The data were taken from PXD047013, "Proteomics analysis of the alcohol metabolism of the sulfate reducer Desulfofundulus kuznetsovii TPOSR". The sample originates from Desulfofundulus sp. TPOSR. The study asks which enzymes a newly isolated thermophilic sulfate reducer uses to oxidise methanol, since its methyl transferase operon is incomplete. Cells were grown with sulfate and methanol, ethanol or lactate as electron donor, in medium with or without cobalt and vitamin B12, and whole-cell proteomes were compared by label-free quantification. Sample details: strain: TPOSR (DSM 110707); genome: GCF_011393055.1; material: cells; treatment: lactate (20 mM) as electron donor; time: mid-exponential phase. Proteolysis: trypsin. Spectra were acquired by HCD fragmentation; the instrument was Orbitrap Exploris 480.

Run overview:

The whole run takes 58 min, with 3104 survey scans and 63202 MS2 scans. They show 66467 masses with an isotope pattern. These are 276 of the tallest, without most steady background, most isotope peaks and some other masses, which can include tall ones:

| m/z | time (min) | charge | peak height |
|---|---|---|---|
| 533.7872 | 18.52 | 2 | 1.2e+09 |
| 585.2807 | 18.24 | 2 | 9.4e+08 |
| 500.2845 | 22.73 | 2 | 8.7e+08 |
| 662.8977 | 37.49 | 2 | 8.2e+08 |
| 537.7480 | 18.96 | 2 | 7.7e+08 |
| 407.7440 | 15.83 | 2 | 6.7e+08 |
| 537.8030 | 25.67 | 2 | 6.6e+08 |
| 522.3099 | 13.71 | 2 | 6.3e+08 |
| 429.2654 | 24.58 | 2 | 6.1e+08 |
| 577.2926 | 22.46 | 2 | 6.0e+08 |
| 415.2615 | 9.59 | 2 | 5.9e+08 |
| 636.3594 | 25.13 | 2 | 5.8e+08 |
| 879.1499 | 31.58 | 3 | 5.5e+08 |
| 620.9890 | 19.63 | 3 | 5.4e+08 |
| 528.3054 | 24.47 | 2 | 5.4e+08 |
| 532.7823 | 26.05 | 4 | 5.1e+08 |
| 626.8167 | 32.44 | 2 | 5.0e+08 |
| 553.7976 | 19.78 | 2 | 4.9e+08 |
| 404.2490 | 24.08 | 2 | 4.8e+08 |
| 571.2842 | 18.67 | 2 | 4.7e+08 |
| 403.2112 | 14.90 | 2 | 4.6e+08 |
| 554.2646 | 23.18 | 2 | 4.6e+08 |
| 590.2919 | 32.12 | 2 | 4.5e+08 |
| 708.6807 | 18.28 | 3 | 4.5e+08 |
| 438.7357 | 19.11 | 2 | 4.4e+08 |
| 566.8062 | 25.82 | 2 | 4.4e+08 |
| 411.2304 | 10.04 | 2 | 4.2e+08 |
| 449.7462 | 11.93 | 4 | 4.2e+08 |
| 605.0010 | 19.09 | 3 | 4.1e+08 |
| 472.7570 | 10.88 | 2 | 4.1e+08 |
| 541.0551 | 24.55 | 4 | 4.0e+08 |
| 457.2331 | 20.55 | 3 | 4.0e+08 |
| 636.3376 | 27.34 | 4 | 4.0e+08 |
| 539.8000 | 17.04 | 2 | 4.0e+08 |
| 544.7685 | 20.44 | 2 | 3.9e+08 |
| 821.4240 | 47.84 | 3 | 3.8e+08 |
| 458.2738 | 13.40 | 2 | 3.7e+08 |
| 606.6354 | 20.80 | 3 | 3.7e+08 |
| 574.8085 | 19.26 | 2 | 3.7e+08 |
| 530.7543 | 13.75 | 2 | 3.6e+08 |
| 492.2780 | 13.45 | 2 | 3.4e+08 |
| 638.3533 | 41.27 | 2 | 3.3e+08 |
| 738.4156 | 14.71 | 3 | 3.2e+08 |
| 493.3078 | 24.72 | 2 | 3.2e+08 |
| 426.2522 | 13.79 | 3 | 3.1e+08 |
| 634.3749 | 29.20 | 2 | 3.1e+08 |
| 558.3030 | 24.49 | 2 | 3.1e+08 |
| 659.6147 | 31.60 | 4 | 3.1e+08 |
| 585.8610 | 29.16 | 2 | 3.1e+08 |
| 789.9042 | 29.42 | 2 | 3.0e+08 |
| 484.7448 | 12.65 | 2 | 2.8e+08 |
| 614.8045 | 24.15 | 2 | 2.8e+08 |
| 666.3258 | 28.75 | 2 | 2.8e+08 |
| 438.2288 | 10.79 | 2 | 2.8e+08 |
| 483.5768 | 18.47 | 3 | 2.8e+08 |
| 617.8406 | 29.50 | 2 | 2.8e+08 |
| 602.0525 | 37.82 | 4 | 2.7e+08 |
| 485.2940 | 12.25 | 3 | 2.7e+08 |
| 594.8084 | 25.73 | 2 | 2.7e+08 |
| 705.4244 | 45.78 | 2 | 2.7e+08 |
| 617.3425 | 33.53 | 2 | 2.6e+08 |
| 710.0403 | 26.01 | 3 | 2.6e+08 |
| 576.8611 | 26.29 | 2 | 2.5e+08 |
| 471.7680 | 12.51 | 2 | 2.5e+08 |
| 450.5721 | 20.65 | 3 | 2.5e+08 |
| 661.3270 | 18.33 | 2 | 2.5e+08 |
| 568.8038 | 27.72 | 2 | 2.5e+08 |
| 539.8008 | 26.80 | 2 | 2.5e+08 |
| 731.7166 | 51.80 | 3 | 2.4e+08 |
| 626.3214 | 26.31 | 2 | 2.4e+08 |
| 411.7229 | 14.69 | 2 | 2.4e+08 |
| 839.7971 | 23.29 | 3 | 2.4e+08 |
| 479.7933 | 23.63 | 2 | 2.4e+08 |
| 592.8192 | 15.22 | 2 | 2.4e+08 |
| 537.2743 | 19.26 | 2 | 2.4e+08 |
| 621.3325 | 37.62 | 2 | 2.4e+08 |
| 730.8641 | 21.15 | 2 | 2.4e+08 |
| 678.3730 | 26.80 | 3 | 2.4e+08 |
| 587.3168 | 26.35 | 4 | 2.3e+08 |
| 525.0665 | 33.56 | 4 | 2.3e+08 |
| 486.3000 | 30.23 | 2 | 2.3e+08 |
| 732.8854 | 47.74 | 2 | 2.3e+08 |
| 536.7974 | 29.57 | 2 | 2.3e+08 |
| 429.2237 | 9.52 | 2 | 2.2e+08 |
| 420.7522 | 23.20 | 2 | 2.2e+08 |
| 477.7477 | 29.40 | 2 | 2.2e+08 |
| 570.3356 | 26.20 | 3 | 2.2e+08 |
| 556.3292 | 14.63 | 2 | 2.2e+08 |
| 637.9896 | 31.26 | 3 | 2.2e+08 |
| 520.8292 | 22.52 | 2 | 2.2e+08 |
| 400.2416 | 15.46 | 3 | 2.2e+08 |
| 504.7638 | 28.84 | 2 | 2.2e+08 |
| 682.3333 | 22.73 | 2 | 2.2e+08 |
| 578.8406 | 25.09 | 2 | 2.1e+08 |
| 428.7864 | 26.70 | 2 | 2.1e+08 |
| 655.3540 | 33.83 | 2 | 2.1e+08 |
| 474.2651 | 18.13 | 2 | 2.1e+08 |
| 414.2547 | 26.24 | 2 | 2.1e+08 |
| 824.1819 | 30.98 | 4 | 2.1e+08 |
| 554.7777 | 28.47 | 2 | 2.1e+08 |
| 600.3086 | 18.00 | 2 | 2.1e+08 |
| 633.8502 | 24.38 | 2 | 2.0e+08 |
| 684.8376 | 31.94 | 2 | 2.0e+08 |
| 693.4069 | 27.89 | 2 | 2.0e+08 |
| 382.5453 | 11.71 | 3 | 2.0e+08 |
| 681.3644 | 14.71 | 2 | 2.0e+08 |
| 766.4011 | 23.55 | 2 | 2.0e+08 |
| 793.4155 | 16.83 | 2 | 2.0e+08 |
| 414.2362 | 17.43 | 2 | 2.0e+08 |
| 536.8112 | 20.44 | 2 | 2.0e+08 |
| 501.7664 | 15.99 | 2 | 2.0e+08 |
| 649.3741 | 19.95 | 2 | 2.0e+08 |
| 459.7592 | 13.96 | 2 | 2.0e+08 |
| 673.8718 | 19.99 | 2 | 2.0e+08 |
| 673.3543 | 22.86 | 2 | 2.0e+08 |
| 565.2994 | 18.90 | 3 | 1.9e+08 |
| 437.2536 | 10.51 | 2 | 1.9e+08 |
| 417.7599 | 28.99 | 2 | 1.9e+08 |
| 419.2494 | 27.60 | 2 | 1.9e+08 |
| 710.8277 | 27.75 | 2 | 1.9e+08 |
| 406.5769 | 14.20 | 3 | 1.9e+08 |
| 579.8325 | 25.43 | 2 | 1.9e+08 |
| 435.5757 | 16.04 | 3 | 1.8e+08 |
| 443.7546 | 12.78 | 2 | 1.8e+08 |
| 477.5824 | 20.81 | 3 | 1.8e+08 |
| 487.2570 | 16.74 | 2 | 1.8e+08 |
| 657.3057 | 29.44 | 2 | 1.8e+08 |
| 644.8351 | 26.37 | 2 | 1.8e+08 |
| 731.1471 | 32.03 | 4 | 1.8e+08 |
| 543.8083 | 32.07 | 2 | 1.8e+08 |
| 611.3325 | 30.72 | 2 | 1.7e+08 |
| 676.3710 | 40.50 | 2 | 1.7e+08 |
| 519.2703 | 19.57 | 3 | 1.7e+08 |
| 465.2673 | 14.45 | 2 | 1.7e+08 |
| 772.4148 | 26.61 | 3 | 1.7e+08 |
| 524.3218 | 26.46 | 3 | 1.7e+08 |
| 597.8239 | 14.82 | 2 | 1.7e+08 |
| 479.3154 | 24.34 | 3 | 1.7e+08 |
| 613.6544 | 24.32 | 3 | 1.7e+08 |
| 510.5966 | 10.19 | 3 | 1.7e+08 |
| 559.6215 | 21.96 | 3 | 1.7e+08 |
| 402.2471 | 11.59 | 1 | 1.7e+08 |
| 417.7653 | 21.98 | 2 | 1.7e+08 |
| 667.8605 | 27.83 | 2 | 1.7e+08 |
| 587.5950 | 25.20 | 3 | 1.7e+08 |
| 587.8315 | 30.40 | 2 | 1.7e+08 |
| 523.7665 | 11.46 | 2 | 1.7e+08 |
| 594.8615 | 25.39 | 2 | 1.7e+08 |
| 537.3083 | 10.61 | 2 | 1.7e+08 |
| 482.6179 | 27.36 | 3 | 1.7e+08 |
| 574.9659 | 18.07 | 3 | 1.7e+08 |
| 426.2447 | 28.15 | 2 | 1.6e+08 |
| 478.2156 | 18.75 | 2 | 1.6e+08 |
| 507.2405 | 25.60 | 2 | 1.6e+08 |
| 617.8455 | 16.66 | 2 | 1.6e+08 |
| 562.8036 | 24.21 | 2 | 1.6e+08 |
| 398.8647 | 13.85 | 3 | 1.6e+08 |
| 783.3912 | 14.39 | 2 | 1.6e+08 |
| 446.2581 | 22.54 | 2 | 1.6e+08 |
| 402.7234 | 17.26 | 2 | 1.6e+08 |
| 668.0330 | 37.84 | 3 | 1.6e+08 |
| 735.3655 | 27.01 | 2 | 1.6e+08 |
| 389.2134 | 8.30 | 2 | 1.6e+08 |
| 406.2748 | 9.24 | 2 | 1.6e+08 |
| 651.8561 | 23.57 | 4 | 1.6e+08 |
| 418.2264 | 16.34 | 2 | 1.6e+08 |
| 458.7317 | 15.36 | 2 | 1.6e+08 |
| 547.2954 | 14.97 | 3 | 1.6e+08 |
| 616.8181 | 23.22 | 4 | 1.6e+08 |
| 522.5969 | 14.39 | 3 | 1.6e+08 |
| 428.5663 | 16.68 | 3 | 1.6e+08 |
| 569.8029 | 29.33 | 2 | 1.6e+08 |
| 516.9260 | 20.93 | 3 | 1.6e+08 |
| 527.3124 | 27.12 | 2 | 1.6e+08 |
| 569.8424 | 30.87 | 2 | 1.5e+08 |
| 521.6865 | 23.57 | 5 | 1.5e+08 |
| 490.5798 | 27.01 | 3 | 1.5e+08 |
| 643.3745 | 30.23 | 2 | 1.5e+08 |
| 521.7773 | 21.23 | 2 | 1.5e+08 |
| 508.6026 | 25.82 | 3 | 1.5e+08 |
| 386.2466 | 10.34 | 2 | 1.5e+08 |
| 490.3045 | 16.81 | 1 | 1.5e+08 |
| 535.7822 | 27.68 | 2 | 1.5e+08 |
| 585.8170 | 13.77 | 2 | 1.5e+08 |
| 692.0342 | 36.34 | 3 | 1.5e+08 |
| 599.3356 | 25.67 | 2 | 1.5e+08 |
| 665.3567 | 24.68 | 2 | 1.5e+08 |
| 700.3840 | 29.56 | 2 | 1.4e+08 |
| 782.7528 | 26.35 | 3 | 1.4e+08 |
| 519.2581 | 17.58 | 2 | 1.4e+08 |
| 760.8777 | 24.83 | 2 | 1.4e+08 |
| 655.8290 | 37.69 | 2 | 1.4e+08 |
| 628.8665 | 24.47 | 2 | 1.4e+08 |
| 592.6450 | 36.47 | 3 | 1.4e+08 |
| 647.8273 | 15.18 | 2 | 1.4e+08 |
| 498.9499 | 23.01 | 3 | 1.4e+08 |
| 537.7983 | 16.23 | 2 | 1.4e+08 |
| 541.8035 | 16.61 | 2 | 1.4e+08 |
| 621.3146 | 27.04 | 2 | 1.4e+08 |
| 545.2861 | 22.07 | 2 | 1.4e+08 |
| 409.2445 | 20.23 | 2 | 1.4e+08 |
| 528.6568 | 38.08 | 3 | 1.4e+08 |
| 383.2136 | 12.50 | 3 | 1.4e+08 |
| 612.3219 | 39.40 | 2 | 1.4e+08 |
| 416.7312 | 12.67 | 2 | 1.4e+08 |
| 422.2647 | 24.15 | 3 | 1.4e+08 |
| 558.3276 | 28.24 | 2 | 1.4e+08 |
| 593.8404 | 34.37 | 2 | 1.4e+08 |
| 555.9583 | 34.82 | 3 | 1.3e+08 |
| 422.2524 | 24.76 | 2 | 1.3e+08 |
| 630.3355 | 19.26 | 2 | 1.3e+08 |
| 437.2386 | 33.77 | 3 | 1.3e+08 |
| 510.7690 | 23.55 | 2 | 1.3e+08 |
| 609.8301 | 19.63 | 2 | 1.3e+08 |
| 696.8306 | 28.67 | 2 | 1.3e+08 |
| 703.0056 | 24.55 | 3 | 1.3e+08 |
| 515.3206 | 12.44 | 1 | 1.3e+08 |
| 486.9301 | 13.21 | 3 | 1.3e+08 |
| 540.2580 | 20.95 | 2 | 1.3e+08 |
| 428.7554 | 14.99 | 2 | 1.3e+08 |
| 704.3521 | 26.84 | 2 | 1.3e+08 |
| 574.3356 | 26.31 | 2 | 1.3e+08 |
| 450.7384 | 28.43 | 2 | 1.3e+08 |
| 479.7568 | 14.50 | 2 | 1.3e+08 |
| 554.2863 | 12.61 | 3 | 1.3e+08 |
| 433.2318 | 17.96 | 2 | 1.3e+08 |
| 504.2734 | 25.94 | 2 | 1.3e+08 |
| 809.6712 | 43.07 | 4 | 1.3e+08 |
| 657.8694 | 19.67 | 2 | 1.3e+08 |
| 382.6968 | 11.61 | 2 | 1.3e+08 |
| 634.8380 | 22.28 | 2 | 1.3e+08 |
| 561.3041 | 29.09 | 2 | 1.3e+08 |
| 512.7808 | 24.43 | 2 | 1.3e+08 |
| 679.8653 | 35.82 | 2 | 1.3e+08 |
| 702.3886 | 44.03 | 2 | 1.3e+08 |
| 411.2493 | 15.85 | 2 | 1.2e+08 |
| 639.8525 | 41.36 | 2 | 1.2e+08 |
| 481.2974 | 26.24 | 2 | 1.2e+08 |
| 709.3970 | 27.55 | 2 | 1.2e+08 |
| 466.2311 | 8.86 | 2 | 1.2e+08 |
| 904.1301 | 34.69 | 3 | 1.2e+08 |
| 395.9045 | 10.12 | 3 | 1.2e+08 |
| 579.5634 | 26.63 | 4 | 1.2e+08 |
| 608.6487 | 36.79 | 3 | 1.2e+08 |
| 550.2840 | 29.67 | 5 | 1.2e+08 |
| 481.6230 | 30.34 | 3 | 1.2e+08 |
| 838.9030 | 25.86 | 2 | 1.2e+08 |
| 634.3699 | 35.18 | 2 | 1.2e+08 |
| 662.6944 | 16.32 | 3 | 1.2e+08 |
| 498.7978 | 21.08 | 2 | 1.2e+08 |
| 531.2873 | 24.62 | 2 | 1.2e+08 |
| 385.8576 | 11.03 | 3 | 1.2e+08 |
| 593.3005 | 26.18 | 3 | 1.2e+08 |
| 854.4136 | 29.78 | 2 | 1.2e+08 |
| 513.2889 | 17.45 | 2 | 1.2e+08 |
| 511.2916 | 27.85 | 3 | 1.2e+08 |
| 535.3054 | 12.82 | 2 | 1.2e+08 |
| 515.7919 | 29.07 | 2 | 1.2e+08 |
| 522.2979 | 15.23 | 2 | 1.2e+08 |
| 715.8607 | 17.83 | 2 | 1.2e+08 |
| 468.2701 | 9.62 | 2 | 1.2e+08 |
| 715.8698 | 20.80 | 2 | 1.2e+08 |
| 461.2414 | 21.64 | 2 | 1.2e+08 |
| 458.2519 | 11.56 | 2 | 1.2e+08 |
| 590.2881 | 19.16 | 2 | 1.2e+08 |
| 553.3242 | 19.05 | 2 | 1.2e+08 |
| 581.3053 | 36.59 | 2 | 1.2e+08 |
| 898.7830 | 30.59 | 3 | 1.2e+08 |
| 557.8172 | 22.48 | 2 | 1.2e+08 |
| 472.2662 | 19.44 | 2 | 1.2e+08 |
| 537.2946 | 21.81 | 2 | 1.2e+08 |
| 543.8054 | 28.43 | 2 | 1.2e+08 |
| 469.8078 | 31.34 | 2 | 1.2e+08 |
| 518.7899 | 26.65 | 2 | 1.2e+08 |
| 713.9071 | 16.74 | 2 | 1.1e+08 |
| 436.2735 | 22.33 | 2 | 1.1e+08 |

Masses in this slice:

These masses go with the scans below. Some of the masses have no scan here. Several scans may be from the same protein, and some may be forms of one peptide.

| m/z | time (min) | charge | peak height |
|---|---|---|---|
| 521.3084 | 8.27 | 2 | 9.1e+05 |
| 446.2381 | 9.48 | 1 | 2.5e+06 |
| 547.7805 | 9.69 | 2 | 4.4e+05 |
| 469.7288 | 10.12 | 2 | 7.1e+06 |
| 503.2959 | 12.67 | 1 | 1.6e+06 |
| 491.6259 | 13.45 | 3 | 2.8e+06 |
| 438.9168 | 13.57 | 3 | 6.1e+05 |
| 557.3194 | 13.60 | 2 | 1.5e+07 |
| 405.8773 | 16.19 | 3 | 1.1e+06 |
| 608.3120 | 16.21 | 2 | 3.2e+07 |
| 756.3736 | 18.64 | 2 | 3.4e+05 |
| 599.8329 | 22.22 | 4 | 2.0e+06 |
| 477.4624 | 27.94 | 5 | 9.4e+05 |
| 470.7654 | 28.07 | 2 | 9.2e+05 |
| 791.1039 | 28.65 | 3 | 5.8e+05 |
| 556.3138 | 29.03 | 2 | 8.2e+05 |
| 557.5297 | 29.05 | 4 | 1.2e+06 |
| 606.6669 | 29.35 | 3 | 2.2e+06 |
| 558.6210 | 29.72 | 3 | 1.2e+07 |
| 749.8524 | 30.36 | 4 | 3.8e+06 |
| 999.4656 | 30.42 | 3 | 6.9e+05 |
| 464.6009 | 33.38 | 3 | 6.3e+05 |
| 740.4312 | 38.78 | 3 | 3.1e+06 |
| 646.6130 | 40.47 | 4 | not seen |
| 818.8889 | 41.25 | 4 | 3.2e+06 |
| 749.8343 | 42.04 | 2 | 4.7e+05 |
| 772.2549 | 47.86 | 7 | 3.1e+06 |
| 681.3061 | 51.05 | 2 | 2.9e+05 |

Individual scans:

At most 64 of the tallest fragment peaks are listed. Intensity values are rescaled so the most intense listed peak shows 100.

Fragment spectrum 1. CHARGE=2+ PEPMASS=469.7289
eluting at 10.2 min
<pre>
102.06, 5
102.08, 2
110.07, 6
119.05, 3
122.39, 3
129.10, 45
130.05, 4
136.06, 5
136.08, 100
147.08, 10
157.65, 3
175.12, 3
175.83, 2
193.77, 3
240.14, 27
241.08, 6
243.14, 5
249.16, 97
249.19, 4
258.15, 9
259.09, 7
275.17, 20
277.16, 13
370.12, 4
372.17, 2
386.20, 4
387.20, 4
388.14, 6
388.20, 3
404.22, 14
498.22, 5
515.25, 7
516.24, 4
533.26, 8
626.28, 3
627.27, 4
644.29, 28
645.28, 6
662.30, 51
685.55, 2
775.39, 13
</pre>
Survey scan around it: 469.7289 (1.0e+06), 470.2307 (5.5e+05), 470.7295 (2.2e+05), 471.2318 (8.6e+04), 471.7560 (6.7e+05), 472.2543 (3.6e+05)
Sequence: YIEEEKQ - secure
Source protein: Thioredoxin family protein (GFC01_01020, A0A6N7IMN0, Desulfofundulus thermobenzoicus)
Peaks accounted for:
imm(E): 102.06
y1-17: 130.05
imm(Y): 136.08
y1: 147.08
int. EE-18: 241.08
int. IE: 243.14
a2: 249.16
y2-17: 258.15
int. EE: 259.09
y2: 275.17
b2: 277.16
int. EEE-18: 370.12
y3-18: 386.20
int. EEE: 388.14
y6^2: 388.20
y3: 404.22
y4-18: 515.25
y4-17: 516.24
y4: 533.26
y5-18: 644.29
y5: 662.30
y6: 775.39

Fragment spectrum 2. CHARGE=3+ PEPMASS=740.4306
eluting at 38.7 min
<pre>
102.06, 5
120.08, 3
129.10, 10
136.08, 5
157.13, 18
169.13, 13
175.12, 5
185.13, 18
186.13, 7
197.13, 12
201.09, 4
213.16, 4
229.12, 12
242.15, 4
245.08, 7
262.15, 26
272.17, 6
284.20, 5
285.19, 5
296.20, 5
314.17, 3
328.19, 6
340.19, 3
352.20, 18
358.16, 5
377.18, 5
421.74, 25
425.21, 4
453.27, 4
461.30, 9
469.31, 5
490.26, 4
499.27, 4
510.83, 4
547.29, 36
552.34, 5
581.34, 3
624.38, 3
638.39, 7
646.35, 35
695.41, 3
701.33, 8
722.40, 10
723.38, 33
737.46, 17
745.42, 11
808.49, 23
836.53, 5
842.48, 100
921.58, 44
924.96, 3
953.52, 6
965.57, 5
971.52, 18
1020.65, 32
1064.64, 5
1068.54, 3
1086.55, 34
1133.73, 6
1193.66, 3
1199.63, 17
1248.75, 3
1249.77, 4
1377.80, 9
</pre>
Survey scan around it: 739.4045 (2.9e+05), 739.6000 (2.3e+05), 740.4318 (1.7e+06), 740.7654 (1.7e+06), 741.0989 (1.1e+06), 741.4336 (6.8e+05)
Sequence: ALVGKPELLVLDEPVVGLDSR - secure
Source protein: Zinc transport system ATP-binding protein (SAMN02745219_02044, A0A1M6HM02, Desulfofundulus thermosubterraneus)
Peaks accounted for:
imm(E): 102.06
a2: 157.13
int. PV-28: 169.13
y1: 175.12
b2: 185.13
int. PV: 197.13
int. LV: 213.16
int. LD: 229.12
int. DE: 245.08
y2: 262.15
b3: 284.20
int. VGK: 285.19
int. PVV: 296.20
int. VLD: 328.19
int. LDE: 358.16
y3: 377.18
y8^2: 421.74
int. PELL: 453.27
b9^2: 461.30
b5: 469.31
y4: 490.26
b10^2: 510.83
y5: 547.29
int. PELLV: 552.34
y6: 646.35
b7: 695.41
y7: 745.42
b8: 808.49
y8: 842.48
b9: 921.58
y9-18: 953.52
y9: 971.52
b10: 1020.65
y10-18: 1068.54
y10: 1086.55
b11: 1133.73
y11: 1199.63
b12: 1248.75
b13: 1377.80

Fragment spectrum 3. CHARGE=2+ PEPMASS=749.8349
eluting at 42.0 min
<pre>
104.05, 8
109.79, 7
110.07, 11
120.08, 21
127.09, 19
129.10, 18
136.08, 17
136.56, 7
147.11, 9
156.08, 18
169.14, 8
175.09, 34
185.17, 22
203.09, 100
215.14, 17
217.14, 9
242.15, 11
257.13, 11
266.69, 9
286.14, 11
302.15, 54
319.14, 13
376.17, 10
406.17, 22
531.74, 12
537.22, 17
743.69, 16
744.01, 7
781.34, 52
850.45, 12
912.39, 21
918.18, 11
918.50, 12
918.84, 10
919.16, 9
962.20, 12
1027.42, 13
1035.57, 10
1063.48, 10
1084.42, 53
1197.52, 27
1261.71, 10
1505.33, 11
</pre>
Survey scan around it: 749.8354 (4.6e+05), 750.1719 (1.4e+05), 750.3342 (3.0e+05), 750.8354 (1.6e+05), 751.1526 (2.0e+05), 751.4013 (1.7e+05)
Sequence: AMVIGDMPFMSYH - secure
Source protein: 3-methyl-2-oxobutanoate hydroxymethyltransferase (panB, A0A1M6DZG1, Desulfofundulus thermosubterraneus)
Peaks accounted for:
imm(M): 104.05
imm(H): 110.07
imm(F): 120.08
imm(Y): 136.08
y1: 156.08
a2: 175.09
b2: 203.09
int. IGD: 286.14
b3: 302.15
y2: 319.14
int. MPF: 376.17
y3: 406.17
y4: 537.22
y6: 781.34
y7: 912.39
y8: 1027.42
y9: 1084.42
y10: 1197.52

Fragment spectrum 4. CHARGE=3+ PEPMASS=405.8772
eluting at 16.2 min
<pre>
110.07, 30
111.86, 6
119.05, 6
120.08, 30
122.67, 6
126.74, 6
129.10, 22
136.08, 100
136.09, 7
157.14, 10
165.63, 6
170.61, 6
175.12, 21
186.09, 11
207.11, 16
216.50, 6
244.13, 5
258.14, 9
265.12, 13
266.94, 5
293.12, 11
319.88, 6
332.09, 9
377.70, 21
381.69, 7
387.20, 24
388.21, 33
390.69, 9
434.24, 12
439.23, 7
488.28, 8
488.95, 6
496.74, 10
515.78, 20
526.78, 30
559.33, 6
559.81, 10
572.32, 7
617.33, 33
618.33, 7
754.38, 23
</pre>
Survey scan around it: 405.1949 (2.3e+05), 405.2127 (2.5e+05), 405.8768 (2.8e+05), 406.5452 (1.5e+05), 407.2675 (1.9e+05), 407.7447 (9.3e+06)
Sequence: YANLHEEIAR - secure
Source protein: 3-methyl-2-oxobutanoate hydroxymethyltransferase (panB, A0A1M6DZG1, Desulfofundulus thermosubterraneus)
Peaks accounted for:
imm(H): 110.07
imm(Y): 136.08
y1: 175.12
int. AN: 186.09
a2: 207.11
y6^2: 377.70
y7^2: 434.24
y4: 488.28
y9^2: 526.78
y5: 617.33
y6: 754.38

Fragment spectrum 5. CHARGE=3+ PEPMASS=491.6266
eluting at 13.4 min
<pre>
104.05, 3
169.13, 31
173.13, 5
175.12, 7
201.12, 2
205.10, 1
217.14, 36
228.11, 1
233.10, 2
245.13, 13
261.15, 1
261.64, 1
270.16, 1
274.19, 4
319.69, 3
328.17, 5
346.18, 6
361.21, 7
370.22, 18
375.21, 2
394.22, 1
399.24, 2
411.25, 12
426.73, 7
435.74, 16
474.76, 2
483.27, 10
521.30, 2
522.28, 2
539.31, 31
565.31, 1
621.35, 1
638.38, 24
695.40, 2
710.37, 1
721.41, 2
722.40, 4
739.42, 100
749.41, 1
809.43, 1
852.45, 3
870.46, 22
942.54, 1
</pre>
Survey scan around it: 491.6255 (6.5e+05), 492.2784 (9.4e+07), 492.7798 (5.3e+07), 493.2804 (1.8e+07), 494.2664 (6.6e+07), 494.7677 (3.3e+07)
Sequence: VFGKVPGKEDIKR - probable
Source protein: Thioredoxin family protein (GFC01_01020, A0A6N7IMN0, Desulfofundulus thermobenzoicus)
Peaks accounted for:
y1: 175.12
y9^2: 521.30
b9: 942.54

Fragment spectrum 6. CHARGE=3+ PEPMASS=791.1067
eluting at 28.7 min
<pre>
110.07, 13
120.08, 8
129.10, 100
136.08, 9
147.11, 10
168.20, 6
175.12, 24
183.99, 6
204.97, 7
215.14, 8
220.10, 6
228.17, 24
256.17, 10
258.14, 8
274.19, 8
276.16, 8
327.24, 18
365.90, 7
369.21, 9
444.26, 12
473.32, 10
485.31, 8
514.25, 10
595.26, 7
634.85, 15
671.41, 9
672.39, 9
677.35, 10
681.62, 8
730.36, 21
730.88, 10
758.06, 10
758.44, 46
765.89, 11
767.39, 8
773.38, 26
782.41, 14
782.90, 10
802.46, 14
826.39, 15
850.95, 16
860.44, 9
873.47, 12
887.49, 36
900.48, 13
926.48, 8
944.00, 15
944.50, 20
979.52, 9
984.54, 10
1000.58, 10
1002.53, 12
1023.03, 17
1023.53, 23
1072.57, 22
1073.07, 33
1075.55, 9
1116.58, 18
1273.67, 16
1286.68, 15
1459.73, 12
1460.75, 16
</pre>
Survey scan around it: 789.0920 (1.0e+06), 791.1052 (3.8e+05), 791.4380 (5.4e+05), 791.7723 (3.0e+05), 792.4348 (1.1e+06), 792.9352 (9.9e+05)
Sequence: VKVSASVGLAGEGDTIAGEVEKVR - secure
Source protein: a variant or close relative of Phosphomethylpyrimidine synthase (SAMN02745219_03344, A0A1M6M6L5, Desulfofundulus thermosubterraneus)
Peaks accounted for:
y1: 175.12
b2: 228.17
int. VSA: 258.14
y2: 274.19
b3: 327.24
y8^2: 444.26
b5: 485.31
b7: 671.41
b15-18^2: 677.35
y14^2: 730.36
y15^2: 765.89
y17^2: 850.95
y8: 887.49
y18^2: 900.48
y19^2: 944.00
y19^2 M+1: 944.50
y20^2: 979.52
y9: 1000.58
y21^2: 1023.03
y21^2 M+1: 1023.53
y22^2: 1072.57
y22^2 M+1: 1073.07
y12: 1273.67
y14: 1459.73
y14 M+1: 1460.75

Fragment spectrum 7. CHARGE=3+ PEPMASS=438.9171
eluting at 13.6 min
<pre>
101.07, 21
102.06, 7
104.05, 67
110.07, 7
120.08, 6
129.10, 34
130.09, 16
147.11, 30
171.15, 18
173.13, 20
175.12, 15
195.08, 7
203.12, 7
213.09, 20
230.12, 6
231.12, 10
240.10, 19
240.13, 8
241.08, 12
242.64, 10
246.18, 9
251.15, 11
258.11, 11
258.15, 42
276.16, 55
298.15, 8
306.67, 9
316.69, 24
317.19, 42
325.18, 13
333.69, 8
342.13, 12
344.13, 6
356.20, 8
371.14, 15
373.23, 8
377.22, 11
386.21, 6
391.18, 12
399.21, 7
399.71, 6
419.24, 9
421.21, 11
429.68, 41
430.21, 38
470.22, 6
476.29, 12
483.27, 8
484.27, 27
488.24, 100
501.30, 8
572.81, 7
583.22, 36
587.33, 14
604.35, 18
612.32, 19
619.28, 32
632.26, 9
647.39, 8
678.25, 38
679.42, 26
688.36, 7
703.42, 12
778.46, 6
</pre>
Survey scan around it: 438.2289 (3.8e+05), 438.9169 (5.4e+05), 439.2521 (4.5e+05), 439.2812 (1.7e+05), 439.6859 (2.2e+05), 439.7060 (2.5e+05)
Sequence: ARQQQVQVMVK - secure
Source protein: Phosphomethylpyrimidine synthase (SAMN02745219_03344, A0A1M6M6L5, Desulfofundulus thermosubterraneus)
Peaks accounted for:
imm(Q): 101.07
imm(M): 104.05
y1-18: 129.10
y1-17: 130.09
y1: 147.11
b4^2: 242.64
y2: 246.18
b5-17^2: 298.15
b5^2: 306.67
b3: 356.20
y3: 377.22
y4: 476.29
b4: 484.27
y5-17: 587.33
y5: 604.35
b5: 612.32
y6: 703.42

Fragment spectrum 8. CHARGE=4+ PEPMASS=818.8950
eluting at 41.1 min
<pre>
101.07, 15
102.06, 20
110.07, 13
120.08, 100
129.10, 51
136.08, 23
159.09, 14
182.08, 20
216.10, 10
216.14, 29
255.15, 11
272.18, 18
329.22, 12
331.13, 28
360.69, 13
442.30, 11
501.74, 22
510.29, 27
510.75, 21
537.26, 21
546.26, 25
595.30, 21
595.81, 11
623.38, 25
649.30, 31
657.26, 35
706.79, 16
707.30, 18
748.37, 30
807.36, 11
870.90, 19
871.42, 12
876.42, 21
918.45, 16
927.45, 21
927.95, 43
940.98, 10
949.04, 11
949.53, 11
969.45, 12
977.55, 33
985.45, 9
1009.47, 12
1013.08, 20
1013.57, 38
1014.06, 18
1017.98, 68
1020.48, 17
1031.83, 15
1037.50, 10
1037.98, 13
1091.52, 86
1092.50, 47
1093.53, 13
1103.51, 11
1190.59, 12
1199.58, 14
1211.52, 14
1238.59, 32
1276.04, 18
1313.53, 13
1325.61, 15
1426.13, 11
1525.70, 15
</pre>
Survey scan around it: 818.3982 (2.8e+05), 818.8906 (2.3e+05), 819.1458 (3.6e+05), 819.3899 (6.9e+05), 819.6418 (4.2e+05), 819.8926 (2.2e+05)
Sequence: AYREEVQSGAFPGPEHGFDMSEEVLSKLY - probable
Source protein: 3-methyl-2-oxobutanoate hydroxymethyltransferase (panB, A0A1M6DZG1, Desulfofundulus thermosubterraneus)
Peaks accounted for:
imm(Q): 101.07
imm(E): 102.06
imm(H): 110.07
imm(F): 120.08
imm(Y): 136.08
y1: 182.08
int. QS: 216.10
int. SK: 216.14
int. LSK: 329.22
int. LSKL: 442.30
b9-18^2: 501.74
y4: 510.29
b9^2: 510.75
b10-18^2: 537.26
b10^2: 546.26
y5: 623.38
b5: 649.30
b6: 748.37
b7: 876.42
y25^3: 918.45
y17^2: 969.45
y18-17^2: 1009.47
y18^2: 1017.98
b9: 1020.48
b19^2: 1037.98
b10: 1091.52
b20^2: 1103.51
b22^2: 1211.52
b11: 1238.59
b23^2: 1276.04
b24^2: 1325.61

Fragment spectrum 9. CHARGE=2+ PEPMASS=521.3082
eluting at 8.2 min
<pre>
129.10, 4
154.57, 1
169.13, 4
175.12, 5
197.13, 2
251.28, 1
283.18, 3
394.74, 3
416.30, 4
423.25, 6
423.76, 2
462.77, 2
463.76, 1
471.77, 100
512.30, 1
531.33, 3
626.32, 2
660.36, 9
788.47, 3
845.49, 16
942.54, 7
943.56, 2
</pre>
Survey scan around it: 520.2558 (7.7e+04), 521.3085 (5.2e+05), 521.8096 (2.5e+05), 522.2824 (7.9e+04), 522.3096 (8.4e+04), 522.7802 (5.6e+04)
Sequence: VPGKEDIKR - secure
Source protein: Thioredoxin family protein (GFC01_01020, A0A6N7IMN0, Desulfofundulus thermobenzoicus)
Peaks accounted for:
a2: 169.13
y1: 175.12
b2: 197.13
int. PGK: 283.18
y6^2: 394.74
y3: 416.30
y7^2: 423.25
y8-18^2: 462.77
y8^2: 471.77
prec-18^2: 512.30
y4: 531.33
b6: 626.32
y5: 660.36
y6: 788.47
y7: 845.49
y8: 942.54

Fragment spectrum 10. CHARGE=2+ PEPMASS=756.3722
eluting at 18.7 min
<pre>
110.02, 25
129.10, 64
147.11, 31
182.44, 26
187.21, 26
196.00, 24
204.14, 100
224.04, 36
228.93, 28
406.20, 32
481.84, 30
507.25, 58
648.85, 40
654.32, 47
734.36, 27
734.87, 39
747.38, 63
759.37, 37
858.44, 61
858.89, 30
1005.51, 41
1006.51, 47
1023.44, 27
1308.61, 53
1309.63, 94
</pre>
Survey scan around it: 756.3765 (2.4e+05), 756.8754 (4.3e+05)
Sequence: none found

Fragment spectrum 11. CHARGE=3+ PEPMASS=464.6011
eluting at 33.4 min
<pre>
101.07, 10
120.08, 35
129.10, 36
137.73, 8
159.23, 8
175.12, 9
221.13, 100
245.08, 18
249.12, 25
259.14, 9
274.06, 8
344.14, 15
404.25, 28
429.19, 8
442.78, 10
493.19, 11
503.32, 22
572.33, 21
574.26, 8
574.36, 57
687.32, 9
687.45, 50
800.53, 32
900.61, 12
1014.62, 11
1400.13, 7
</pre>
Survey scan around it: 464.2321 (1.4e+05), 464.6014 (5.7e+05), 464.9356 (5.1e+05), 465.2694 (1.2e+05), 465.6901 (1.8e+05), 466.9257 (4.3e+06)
Sequence: TFEDVLLAVKEK - secure
Source protein: Metal-dependent hydrolase, beta-lactamase superfamily II (SAMN02745219_02541, A0A1M6J9D6, Desulfofundulus thermosubterraneus)
Peaks accounted for:
imm(F): 120.08
y1-18: 129.10
a2: 221.13
int. ED: 245.08
b2: 249.12
int. EDV: 344.14
y3: 404.25
b4: 493.19
y4: 503.32
y10^2: 572.33
b5-18: 574.26
y5: 574.36
y6: 687.45
y7: 800.53
y9: 1014.62

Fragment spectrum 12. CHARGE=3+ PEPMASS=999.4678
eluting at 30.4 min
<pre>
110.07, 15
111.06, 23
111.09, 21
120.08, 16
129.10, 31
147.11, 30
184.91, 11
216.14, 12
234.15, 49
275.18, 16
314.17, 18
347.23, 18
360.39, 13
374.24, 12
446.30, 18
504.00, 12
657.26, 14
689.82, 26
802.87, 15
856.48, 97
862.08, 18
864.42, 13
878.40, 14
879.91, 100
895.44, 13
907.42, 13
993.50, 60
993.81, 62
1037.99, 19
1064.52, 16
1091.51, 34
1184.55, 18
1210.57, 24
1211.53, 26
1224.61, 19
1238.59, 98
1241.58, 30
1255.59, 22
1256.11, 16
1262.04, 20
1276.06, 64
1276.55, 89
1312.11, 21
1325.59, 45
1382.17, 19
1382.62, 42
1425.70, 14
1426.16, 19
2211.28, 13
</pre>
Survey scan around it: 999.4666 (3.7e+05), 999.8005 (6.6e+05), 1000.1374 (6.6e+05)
Relative to scan 8, the neutral mass is about 276.17 Da lighter. Shared peaks include that scan's b10, b11, b19^2, b22^2, b23^2 and b24^2. Moved by the same mass, divided by the ion's charge: that scan's y18^2 to 879.91 (y16^2 here).
Sequence: AYREEVQSGAFPGPEHGFDMSEEVLSK - probable
Source protein: 3-methyl-2-oxobutanoate hydroxymethyltransferase (panB, A0A1M6DZG1, Desulfofundulus thermosubterraneus)
Peaks accounted for:
imm(H): 110.07
imm(F): 120.08
y1-18: 129.10
y1: 147.11
y2-18: 216.14
y2: 234.15
y3: 347.23
y4: 446.30
y12^2: 689.82
y14^2: 802.87
b16^2: 878.40
y16^2: 879.91
b19^2: 1037.99
b10: 1091.51
y10: 1184.55
b22^2: 1211.53
b11: 1238.59
y11: 1241.58
b23^2: 1276.06
b24^2: 1325.59

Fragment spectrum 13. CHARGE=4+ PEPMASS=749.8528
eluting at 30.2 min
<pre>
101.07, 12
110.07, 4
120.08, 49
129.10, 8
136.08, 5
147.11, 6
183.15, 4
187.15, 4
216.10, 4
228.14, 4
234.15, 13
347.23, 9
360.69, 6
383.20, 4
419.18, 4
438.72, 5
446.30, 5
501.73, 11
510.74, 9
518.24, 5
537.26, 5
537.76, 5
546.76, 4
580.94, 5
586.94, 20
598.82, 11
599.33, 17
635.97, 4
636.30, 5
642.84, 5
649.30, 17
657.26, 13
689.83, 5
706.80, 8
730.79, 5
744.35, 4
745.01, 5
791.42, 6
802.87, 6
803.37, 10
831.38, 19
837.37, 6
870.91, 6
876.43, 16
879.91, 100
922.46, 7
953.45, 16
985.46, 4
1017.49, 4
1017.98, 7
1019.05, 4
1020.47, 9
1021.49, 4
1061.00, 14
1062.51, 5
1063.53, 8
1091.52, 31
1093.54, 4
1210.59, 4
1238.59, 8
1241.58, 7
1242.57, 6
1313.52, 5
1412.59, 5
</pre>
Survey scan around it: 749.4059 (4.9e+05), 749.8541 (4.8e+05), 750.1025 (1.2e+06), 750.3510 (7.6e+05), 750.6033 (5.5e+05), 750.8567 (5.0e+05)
The same neutral mass as scan 12, at another charge and at about the same time. The peaks in common include scan 12's y1, y2, y3, y4, y11, y12^2, y14^2 and y16^2.
Sequence: AYREEVQSGAFPGPEHGFDMSEEVLSK - secure
Source protein: 3-methyl-2-oxobutanoate hydroxymethyltransferase (panB, A0A1M6DZG1, Desulfofundulus thermosubterraneus)
Peaks accounted for:
imm(Q): 101.07
imm(H): 110.07
imm(F): 120.08
y1-18: 129.10
imm(Y): 136.08
y1: 147.11
int. QS: 216.10
int. VQ: 228.14
y2: 234.15
y3: 347.23
b7^2: 438.72
y4: 446.30
b9-18^2: 501.73
b9^2: 510.74
int. PGPEH: 518.24
b10-18^2: 537.26
b10-17^2: 537.76
y16^3: 586.94
y17^3: 635.97
y17^3 M+1: 636.30
b5: 649.30
y12^2: 689.83
y7: 791.42
y14^2: 802.87
y14^2 M+1: 803.37
y15^2: 831.38
y16-18^2: 870.91
b7: 876.43
y16^2: 879.91
y8: 922.46
y17^2: 953.45
y19^2: 1017.49
y19^2 M+1: 1017.98
b9: 1020.47
y20^2: 1061.00
a10: 1063.53
b10: 1091.52
a11: 1210.59
b11: 1238.59
y11: 1241.58

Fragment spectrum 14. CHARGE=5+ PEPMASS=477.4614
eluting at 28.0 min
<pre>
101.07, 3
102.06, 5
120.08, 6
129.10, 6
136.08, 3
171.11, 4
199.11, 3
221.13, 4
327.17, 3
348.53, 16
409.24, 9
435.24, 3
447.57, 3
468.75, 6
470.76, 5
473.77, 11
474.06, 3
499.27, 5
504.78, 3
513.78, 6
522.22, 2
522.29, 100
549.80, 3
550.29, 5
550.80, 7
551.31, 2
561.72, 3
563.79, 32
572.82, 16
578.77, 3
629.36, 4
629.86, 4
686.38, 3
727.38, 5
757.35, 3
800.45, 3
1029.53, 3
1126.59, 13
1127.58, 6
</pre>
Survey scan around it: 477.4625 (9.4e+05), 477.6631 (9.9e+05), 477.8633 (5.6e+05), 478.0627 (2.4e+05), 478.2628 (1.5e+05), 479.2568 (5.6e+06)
Sequence: PTQMARALAGEITPEMKRVAGR - probable
Source protein: Phosphomethylpyrimidine synthase (SAMN02745219_03344, A0A1M6M6L5, Desulfofundulus thermosubterraneus)
Peaks accounted for:
imm(Q): 101.07
imm(E): 102.06
a2: 171.11
b2: 199.11
b3: 327.17
y9^3: 348.53
y7^2: 409.24
b8^2: 435.24
b9^2: 470.76
y8^2: 473.77
prec-17^5: 474.06
b10^2: 499.27
y9-17^2: 513.78
y9^2: 522.29
b11^2: 563.79
y10^2: 572.82
y11^2: 629.36
y11^2 M+1: 629.86
y19^3: 686.38
y7-17: 800.45
b11: 1126.59

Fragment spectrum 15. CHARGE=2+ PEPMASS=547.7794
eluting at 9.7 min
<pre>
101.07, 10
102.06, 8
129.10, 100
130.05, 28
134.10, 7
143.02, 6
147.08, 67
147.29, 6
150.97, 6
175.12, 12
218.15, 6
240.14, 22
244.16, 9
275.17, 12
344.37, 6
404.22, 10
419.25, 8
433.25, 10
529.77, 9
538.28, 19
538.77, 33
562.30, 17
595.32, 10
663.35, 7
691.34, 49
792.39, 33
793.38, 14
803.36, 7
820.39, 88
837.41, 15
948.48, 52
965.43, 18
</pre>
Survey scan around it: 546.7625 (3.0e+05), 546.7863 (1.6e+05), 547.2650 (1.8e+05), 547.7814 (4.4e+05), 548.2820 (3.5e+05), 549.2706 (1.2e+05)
Relative to scan 1, the neutral mass is about 156.10 Da heavier. The peaks in common include that scan's y1, y2 and y3. Moved by the same mass: that scan's b2 to 433.25 (b3 here).
Sequence: RYIEEEKQ - secure
Source protein: Thioredoxin family protein (GFC01_01020, A0A6N7IMN0, Desulfofundulus thermobenzoicus)
Peaks accounted for:
imm(Q): 101.07
imm(E): 102.06
y1-17: 130.05
y1: 147.08
y2: 275.17
y3: 404.22
b3: 433.25
prec-18^2: 538.77
b4: 562.30
a5: 663.35
b5: 691.34
a6: 792.39
b6-17: 803.36
b6: 820.39
b7: 948.48

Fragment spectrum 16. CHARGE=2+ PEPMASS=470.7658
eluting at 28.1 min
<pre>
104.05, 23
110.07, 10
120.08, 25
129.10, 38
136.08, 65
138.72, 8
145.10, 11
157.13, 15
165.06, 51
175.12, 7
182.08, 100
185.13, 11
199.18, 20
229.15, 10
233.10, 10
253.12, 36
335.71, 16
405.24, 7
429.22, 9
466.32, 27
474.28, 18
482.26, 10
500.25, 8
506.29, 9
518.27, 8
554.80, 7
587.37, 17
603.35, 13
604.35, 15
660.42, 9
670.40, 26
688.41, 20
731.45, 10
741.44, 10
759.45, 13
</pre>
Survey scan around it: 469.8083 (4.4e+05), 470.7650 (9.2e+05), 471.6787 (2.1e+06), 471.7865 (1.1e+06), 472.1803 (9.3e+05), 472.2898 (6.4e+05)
Sequence: KITMLTAY - secure
Source protein: 3-methyl-2-oxobutanoate hydroxymethyltransferase (panB, A0A1M6DZG1, Desulfofundulus thermosubterraneus)
Peaks accounted for:
imm(M): 104.05
imm(Y): 136.08
y1: 182.08
y2: 253.12
b6-18^2: 335.71
b4: 474.28
b5: 587.37
a6: 660.42
b6-18: 670.40
b6: 688.41
a7: 731.45
b7-18: 741.44
b7: 759.45

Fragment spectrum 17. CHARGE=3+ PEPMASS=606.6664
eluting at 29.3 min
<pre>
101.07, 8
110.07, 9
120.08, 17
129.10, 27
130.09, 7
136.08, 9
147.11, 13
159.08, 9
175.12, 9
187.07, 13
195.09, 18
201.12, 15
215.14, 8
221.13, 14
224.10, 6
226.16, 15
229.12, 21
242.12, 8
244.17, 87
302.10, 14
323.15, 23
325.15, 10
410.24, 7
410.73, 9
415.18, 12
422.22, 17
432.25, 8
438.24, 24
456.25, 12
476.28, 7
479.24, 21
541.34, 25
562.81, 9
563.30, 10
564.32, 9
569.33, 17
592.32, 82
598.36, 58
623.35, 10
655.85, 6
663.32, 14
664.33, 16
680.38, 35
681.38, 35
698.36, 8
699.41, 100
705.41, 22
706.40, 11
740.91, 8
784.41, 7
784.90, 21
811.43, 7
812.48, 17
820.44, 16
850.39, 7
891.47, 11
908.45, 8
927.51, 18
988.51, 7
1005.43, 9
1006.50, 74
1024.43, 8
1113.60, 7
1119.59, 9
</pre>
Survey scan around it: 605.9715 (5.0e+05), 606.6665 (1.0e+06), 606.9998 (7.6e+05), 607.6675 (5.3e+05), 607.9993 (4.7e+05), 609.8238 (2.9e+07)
Sequence: GHQVGILDADITGPSIPK - secure
Source protein: Iron-sulfur cluster carrier protein (SAMN02745219_02247, A0A1M6I8I4, Desulfofundulus thermosubterraneus)
Peaks accounted for:
imm(Q): 101.07
imm(H): 110.07
y1-18: 129.10
y1-17: 130.09
y1: 147.11
int. TG: 159.08
int. DA: 187.07
b2: 195.09
int. SI: 201.12
int. IT: 215.14
int. GPS-18: 224.10
y2-18: 226.16
int. LD: 229.12
int. GPS: 242.12
y2: 244.17
int. DAD: 302.10
b3: 323.15
b8^2: 410.73
int. LDAD: 415.18
b4: 422.22
b5: 479.24
y5: 541.34
a6: 564.32
b6: 592.32
y6: 598.36
y7: 699.41
b7: 705.41
b8: 820.44
b9: 891.47
y9: 927.51
b10: 1006.50
b11: 1119.59

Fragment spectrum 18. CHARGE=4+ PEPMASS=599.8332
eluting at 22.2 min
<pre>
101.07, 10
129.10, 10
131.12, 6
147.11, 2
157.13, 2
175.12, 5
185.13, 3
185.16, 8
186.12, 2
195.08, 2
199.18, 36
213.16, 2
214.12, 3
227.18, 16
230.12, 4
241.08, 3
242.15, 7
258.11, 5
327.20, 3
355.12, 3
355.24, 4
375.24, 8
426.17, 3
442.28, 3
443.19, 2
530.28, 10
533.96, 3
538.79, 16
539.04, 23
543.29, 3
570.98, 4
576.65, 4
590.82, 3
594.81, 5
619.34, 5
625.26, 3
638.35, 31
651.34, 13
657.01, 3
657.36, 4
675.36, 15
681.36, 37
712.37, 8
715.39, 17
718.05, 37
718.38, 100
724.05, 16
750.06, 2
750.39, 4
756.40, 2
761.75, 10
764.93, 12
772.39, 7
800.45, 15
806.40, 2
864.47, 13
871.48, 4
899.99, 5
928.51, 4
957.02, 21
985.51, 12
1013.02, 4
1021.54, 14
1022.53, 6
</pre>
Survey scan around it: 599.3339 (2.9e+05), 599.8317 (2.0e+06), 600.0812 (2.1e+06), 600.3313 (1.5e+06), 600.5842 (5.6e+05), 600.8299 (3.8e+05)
Sequence: ILQEGGAQAVKLEGGQEVAD(me)TIR - uncertain or ILQEGGAQAVKLEGGQE(me)VADTIR - uncertain or ILQEGGAQAVKLE(me)GGQEVADTIR - outside chance
The site of the modification is ambiguous.
Source protein: 3-methyl-2-oxobutanoate hydroxymethyltransferase (panB, A0A1M6DZG1, Desulfofundulus thermosubterraneus)
Fragments explained for the first candidate:
imm(Q): 101.07
y1: 175.12
y3-18^2: 186.12
a2: 199.18
b2: 227.18
int. QE-28: 230.12
int. LQ: 242.15
int. QE: 258.11
b3: 355.24
y10^2: 530.28
y15^3: 533.96
y21^4: 543.29
y16^3: 576.65
y11^2: 594.81
y18^3: 619.34
y19^3: 638.35
y12^2: 651.34
y20^3: 681.36
y13^2: 715.39
y21^3: 724.05
y22^3: 761.75
y14^2: 764.93
y15^2: 800.45
y16^2: 864.47
y17^2: 899.99
y18^2: 928.51
y19^2: 957.02
y9-17: 985.51
y20-17^2: 1013.02
y20^2: 1021.54

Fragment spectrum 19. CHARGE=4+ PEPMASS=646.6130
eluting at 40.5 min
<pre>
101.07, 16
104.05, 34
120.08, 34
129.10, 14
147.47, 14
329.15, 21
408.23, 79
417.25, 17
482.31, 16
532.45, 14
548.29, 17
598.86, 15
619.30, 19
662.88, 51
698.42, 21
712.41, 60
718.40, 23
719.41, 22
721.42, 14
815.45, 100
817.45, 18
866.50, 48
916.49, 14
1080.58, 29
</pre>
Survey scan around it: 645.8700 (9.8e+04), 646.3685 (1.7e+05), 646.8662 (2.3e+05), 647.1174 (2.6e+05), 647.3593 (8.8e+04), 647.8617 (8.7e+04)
Sequence: KVEKLD(me)EIVQAGVMLTPGLMVNGK - outside chance or KVE(me)KLDEIVQAGVMLTPGLMVNGK - outside chance or KVEKLDE(me)IVQAGVMLTPGLMVNGK - outside chance
The site of the modification is ambiguous.
Source protein: Thioredoxin family protein (GFC01_01020, A0A6N7IMN0, Desulfofundulus thermobenzoicus), if the peptide is right
Fragments explained for the first candidate:
imm(Q): 101.07
imm(M): 104.05
y1-18: 129.10
y8^2: 408.23
y4: 417.25
y5: 548.29
b12^2: 662.88
b13^2: 712.41
y8: 815.45
y9: 916.49

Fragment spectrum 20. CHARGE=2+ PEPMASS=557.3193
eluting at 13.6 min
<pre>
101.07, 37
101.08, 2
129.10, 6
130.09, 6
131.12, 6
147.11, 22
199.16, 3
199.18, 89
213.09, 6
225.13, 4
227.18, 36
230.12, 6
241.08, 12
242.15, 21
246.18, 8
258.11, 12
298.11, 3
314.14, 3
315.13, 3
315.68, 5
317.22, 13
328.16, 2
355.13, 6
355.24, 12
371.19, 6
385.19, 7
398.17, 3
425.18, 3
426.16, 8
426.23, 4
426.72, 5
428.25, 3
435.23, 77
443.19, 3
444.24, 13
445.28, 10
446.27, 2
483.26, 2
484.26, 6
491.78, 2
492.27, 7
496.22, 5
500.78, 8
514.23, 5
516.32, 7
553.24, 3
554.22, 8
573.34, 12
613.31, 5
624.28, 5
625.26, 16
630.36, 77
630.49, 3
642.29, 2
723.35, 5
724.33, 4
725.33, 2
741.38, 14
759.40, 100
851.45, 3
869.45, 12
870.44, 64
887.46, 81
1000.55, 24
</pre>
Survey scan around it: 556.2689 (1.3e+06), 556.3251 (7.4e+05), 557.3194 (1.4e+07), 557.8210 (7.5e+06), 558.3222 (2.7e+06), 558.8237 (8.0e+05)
Sequence: ILQEGGAQAVK - secure
Source protein: 3-methyl-2-oxobutanoate hydroxymethyltransferase (panB, A0A1M6DZG1, Desulfofundulus thermosubterraneus)
Peaks accounted for:
imm(Q): 101.07
y1-18: 129.10
y1-17: 130.09
y1: 147.11
a2: 199.18
b2: 227.18
int. QE-28: 230.12
int. LQ: 242.15
y2: 246.18
int. QE: 258.11
int. GGAQ: 314.14
int. QEG: 315.13
y7^2: 315.68
y3: 317.22
int. GAQA: 328.16
b3: 355.24
int. LQE: 371.19
y4-17: 428.25
y9-18^2: 435.23
y9^2: 444.24
y4: 445.28
y10-18^2: 491.78
y10-17^2: 492.27
y10^2: 500.78
y5: 516.32
y6: 573.34
y7: 630.36
y8: 759.40
y9-18: 869.45
y9-17: 870.44
y9: 887.46
y10: 1000.55

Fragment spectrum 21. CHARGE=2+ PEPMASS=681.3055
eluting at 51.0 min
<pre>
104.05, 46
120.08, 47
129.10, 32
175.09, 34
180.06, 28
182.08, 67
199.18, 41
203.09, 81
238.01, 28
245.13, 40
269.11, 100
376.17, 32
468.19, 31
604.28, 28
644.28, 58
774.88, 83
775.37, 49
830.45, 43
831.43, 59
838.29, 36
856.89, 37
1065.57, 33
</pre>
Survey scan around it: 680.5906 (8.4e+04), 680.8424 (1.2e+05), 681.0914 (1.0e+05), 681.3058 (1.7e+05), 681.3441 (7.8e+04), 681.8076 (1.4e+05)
Relative to scan 3, the neutral mass is about 137.06 Da lighter. The peaks in common include scan 3's b2. Moved by the same mass: that scan's y2 to 182.08 (y1 here), y3 to 269.11 (y2 here), y6 to 644.28 (y5 here).
Sequence: AMVIGDMPFMSY - favoured
Source protein: 3-methyl-2-oxobutanoate hydroxymethyltransferase (panB, A0A1M6DZG1, Desulfofundulus thermosubterraneus), if the peptide is right
Peaks accounted for:
imm(M): 104.05
imm(F): 120.08
a2: 175.09
y1: 182.08
b2: 203.09
int. PF: 245.13
y2: 269.11
int. MPF: 376.17
y5: 644.28

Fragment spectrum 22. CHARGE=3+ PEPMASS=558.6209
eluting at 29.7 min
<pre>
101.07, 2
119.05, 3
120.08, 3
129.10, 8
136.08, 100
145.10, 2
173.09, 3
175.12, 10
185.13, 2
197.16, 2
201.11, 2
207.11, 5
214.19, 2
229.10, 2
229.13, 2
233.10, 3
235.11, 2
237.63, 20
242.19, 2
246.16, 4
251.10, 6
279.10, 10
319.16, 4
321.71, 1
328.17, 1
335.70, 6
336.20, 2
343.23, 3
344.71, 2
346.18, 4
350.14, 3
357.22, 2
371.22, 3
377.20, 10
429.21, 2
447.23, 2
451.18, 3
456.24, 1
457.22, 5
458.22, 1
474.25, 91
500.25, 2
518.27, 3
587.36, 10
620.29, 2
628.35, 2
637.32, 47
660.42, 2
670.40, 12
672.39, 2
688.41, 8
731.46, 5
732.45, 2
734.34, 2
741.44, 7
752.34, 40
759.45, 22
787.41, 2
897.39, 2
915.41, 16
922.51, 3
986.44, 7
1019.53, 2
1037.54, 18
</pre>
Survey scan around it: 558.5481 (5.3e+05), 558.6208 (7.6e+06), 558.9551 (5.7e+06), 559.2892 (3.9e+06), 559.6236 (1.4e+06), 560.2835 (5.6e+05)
Relative to scan 16, this peptide measures about 733.32 Da heavier. Shared peaks include that scan's b5, b6 and b7. Moved by the same mass: that scan's y1 to 915.41 (y7 here), y2 to 986.44 (y8 here).
Sequence: KITMLTAYDYPMAR - secure
Source protein: 3-methyl-2-oxobutanoate hydroxymethyltransferase (panB, A0A1M6DZG1, Desulfofundulus thermosubterraneus)
Peaks accounted for:
imm(Y): 136.08
int. TA-28: 145.10
int. TA: 173.09
y1: 175.12
int. PM-28: 201.11
int. AY-28: 207.11
a2: 214.19
int. PM: 229.10
y2-17: 229.13
int. TM: 233.10
int. AY: 235.11
y4^2: 237.63
b2: 242.19
y2: 246.16
int. YD-28: 251.10
int. YD: 279.10
y5^2: 319.16
int. ITM-18: 328.17
b6-18^2: 335.70
b3: 343.23
b6^2: 344.71
int. ITM: 346.18
int. AYD: 350.14
b7-18^2: 371.22
y3: 377.20
int. TMLT: 447.23
int. TAYD: 451.18
y4-18: 456.24
y4-17: 457.22
y4: 474.25
b5: 587.36
y5-17: 620.29
y5: 637.32
a6: 660.42
b6-18: 670.40
b6: 688.41
a7: 731.46
y6-18: 734.34
b7-18: 741.44
y6: 752.34
b7: 759.45
y7-18: 897.39
y7: 915.41
b8: 922.51
y8: 986.44
b9-18: 1019.53
b9: 1037.54

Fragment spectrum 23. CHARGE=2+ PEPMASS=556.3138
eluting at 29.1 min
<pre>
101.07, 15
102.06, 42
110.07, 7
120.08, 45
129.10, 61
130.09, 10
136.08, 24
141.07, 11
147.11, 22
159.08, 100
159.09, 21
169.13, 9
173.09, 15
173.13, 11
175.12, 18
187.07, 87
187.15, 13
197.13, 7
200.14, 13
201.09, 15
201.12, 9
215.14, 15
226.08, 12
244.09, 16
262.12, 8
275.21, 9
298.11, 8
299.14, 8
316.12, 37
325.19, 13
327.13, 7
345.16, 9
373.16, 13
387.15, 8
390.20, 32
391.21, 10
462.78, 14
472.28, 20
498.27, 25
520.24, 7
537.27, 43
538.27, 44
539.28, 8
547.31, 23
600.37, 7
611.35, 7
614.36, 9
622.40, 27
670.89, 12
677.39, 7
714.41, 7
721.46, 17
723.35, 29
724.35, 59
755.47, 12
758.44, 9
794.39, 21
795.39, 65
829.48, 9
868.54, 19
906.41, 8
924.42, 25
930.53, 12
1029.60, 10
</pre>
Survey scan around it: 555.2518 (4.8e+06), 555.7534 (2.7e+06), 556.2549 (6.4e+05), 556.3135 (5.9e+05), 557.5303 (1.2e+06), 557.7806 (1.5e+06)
Sequence: ENFVSLFKK - probable
Source protein: Flagellar hook-length control protein FliK (SAMN02745219_03220, A0A1M6LS33, Desulfofundulus thermosubterraneus)
Peaks accounted for:
a1: 102.06
imm(F): 120.08
y1-18: 129.10
y1-17: 130.09
y1: 147.11
b2-18: 226.08
b2: 244.09
y2: 275.21
prec-18^2: 547.31
y5: 622.40
y6: 721.46
y7: 868.54

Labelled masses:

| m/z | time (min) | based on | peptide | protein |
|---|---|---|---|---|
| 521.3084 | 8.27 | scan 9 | VPGKEDIKR | Thioredoxin family protein (A0A6N7IMN0) |
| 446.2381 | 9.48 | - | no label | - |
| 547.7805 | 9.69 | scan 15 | RYIEEEKQ | Thioredoxin family protein (A0A6N7IMN0) |
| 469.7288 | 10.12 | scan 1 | YIEEEKQ | Thioredoxin family protein (A0A6N7IMN0) |
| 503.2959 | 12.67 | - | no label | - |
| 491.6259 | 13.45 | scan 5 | VFGKVPGKEDIKR | Thioredoxin family protein (A0A6N7IMN0) |
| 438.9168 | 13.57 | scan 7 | ARQQQVQVMVK | Phosphomethylpyrimidine synthase (A0A1M6M6L5) |
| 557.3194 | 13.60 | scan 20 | ILQEGGAQAVK | panB |
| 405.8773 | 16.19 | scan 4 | YANLHEEIAR | panB |
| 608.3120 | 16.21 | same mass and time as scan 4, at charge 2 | YANLHEEIAR | panB |
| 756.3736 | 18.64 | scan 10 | no label | - |
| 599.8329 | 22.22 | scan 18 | ILQEGGAQAVKLEGGQEVAD(me)TIR (site uncertain) | panB |
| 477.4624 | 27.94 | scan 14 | PTQMARALAGEITPEMKRVAGR | Phosphomethylpyrimidine synthase (A0A1M6M6L5) |
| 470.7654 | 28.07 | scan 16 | KITMLTAY | panB |
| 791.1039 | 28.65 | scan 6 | VKVSASVGLAGEGDTIAGEVEKVR | a variant or close relative of Phosphomethylpyrimidine synthase (A0A1M6M6L5) |
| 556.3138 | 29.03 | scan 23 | ENFVSLFKK | Flagellar hook-length control protein FliK (A0A1M6LS33) |
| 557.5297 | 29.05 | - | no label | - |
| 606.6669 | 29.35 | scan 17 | GHQVGILDADITGPSIPK | Iron-sulfur cluster carrier protein (A0A1M6I8I4) |
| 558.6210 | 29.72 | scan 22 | KITMLTAYDYPMAR | panB |
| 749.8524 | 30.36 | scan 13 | AYREEVQSGAFPGPEHGFDMSEEVLSK | panB |
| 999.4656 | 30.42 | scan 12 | AYREEVQSGAFPGPEHGFDMSEEVLSK | panB |
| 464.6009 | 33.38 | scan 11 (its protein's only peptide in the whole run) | TFEDVLLAVKEK | Metal-dependent hydrolase, beta-lactamase superfamily II (A0A1M6J9D6) (rests on one peptide) |
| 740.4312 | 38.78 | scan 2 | ALVGKPELLVLDEPVVGLDSR | Zinc transport system ATP-binding protein (A0A1M6HM02) |
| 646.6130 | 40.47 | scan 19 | KVEKLD(me)EIVQAGVMLTPGLMVNGK (only a guess) | Thioredoxin family protein (A0A6N7IMN0), if the peptide is right |
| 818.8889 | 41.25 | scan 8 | AYREEVQSGAFPGPEHGFDMSEEVLSKLY | panB |
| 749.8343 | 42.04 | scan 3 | AMVIGDMPFMSYH | panB |
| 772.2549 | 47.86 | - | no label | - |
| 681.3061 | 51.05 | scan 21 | AMVIGDMPFMSY (uncertain) | panB, if the peptide is right |

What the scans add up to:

- Scans 1, 5, 9 and 15: 4 peptides of Thioredoxin family protein (GFC01_01020, A0A6N7IMN0, Desulfofundulus thermobenzoicus). These scans cover residues 61-80 of its 80 residues. Scan 19 may belong here too.
- Scans 3, 4, 8, 12, 13, 16, 18, 20 and 22: 8 peptides of 3-methyl-2-oxobutanoate hydroxymethyltransferase (panB, A0A1M6DZG1, Desulfofundulus thermosubterraneus). These scans cover residues 20-33, 81-93, 106-128, 237-246 and 250-278 of its 278 residues. Scan 21 may belong here too.
- Scans 6, 7 and 14: 3 peptides of Phosphomethylpyrimidine synthase (SAMN02745219_03344, A0A1M6M6L5, Desulfofundulus thermosubterraneus) or of its close relatives.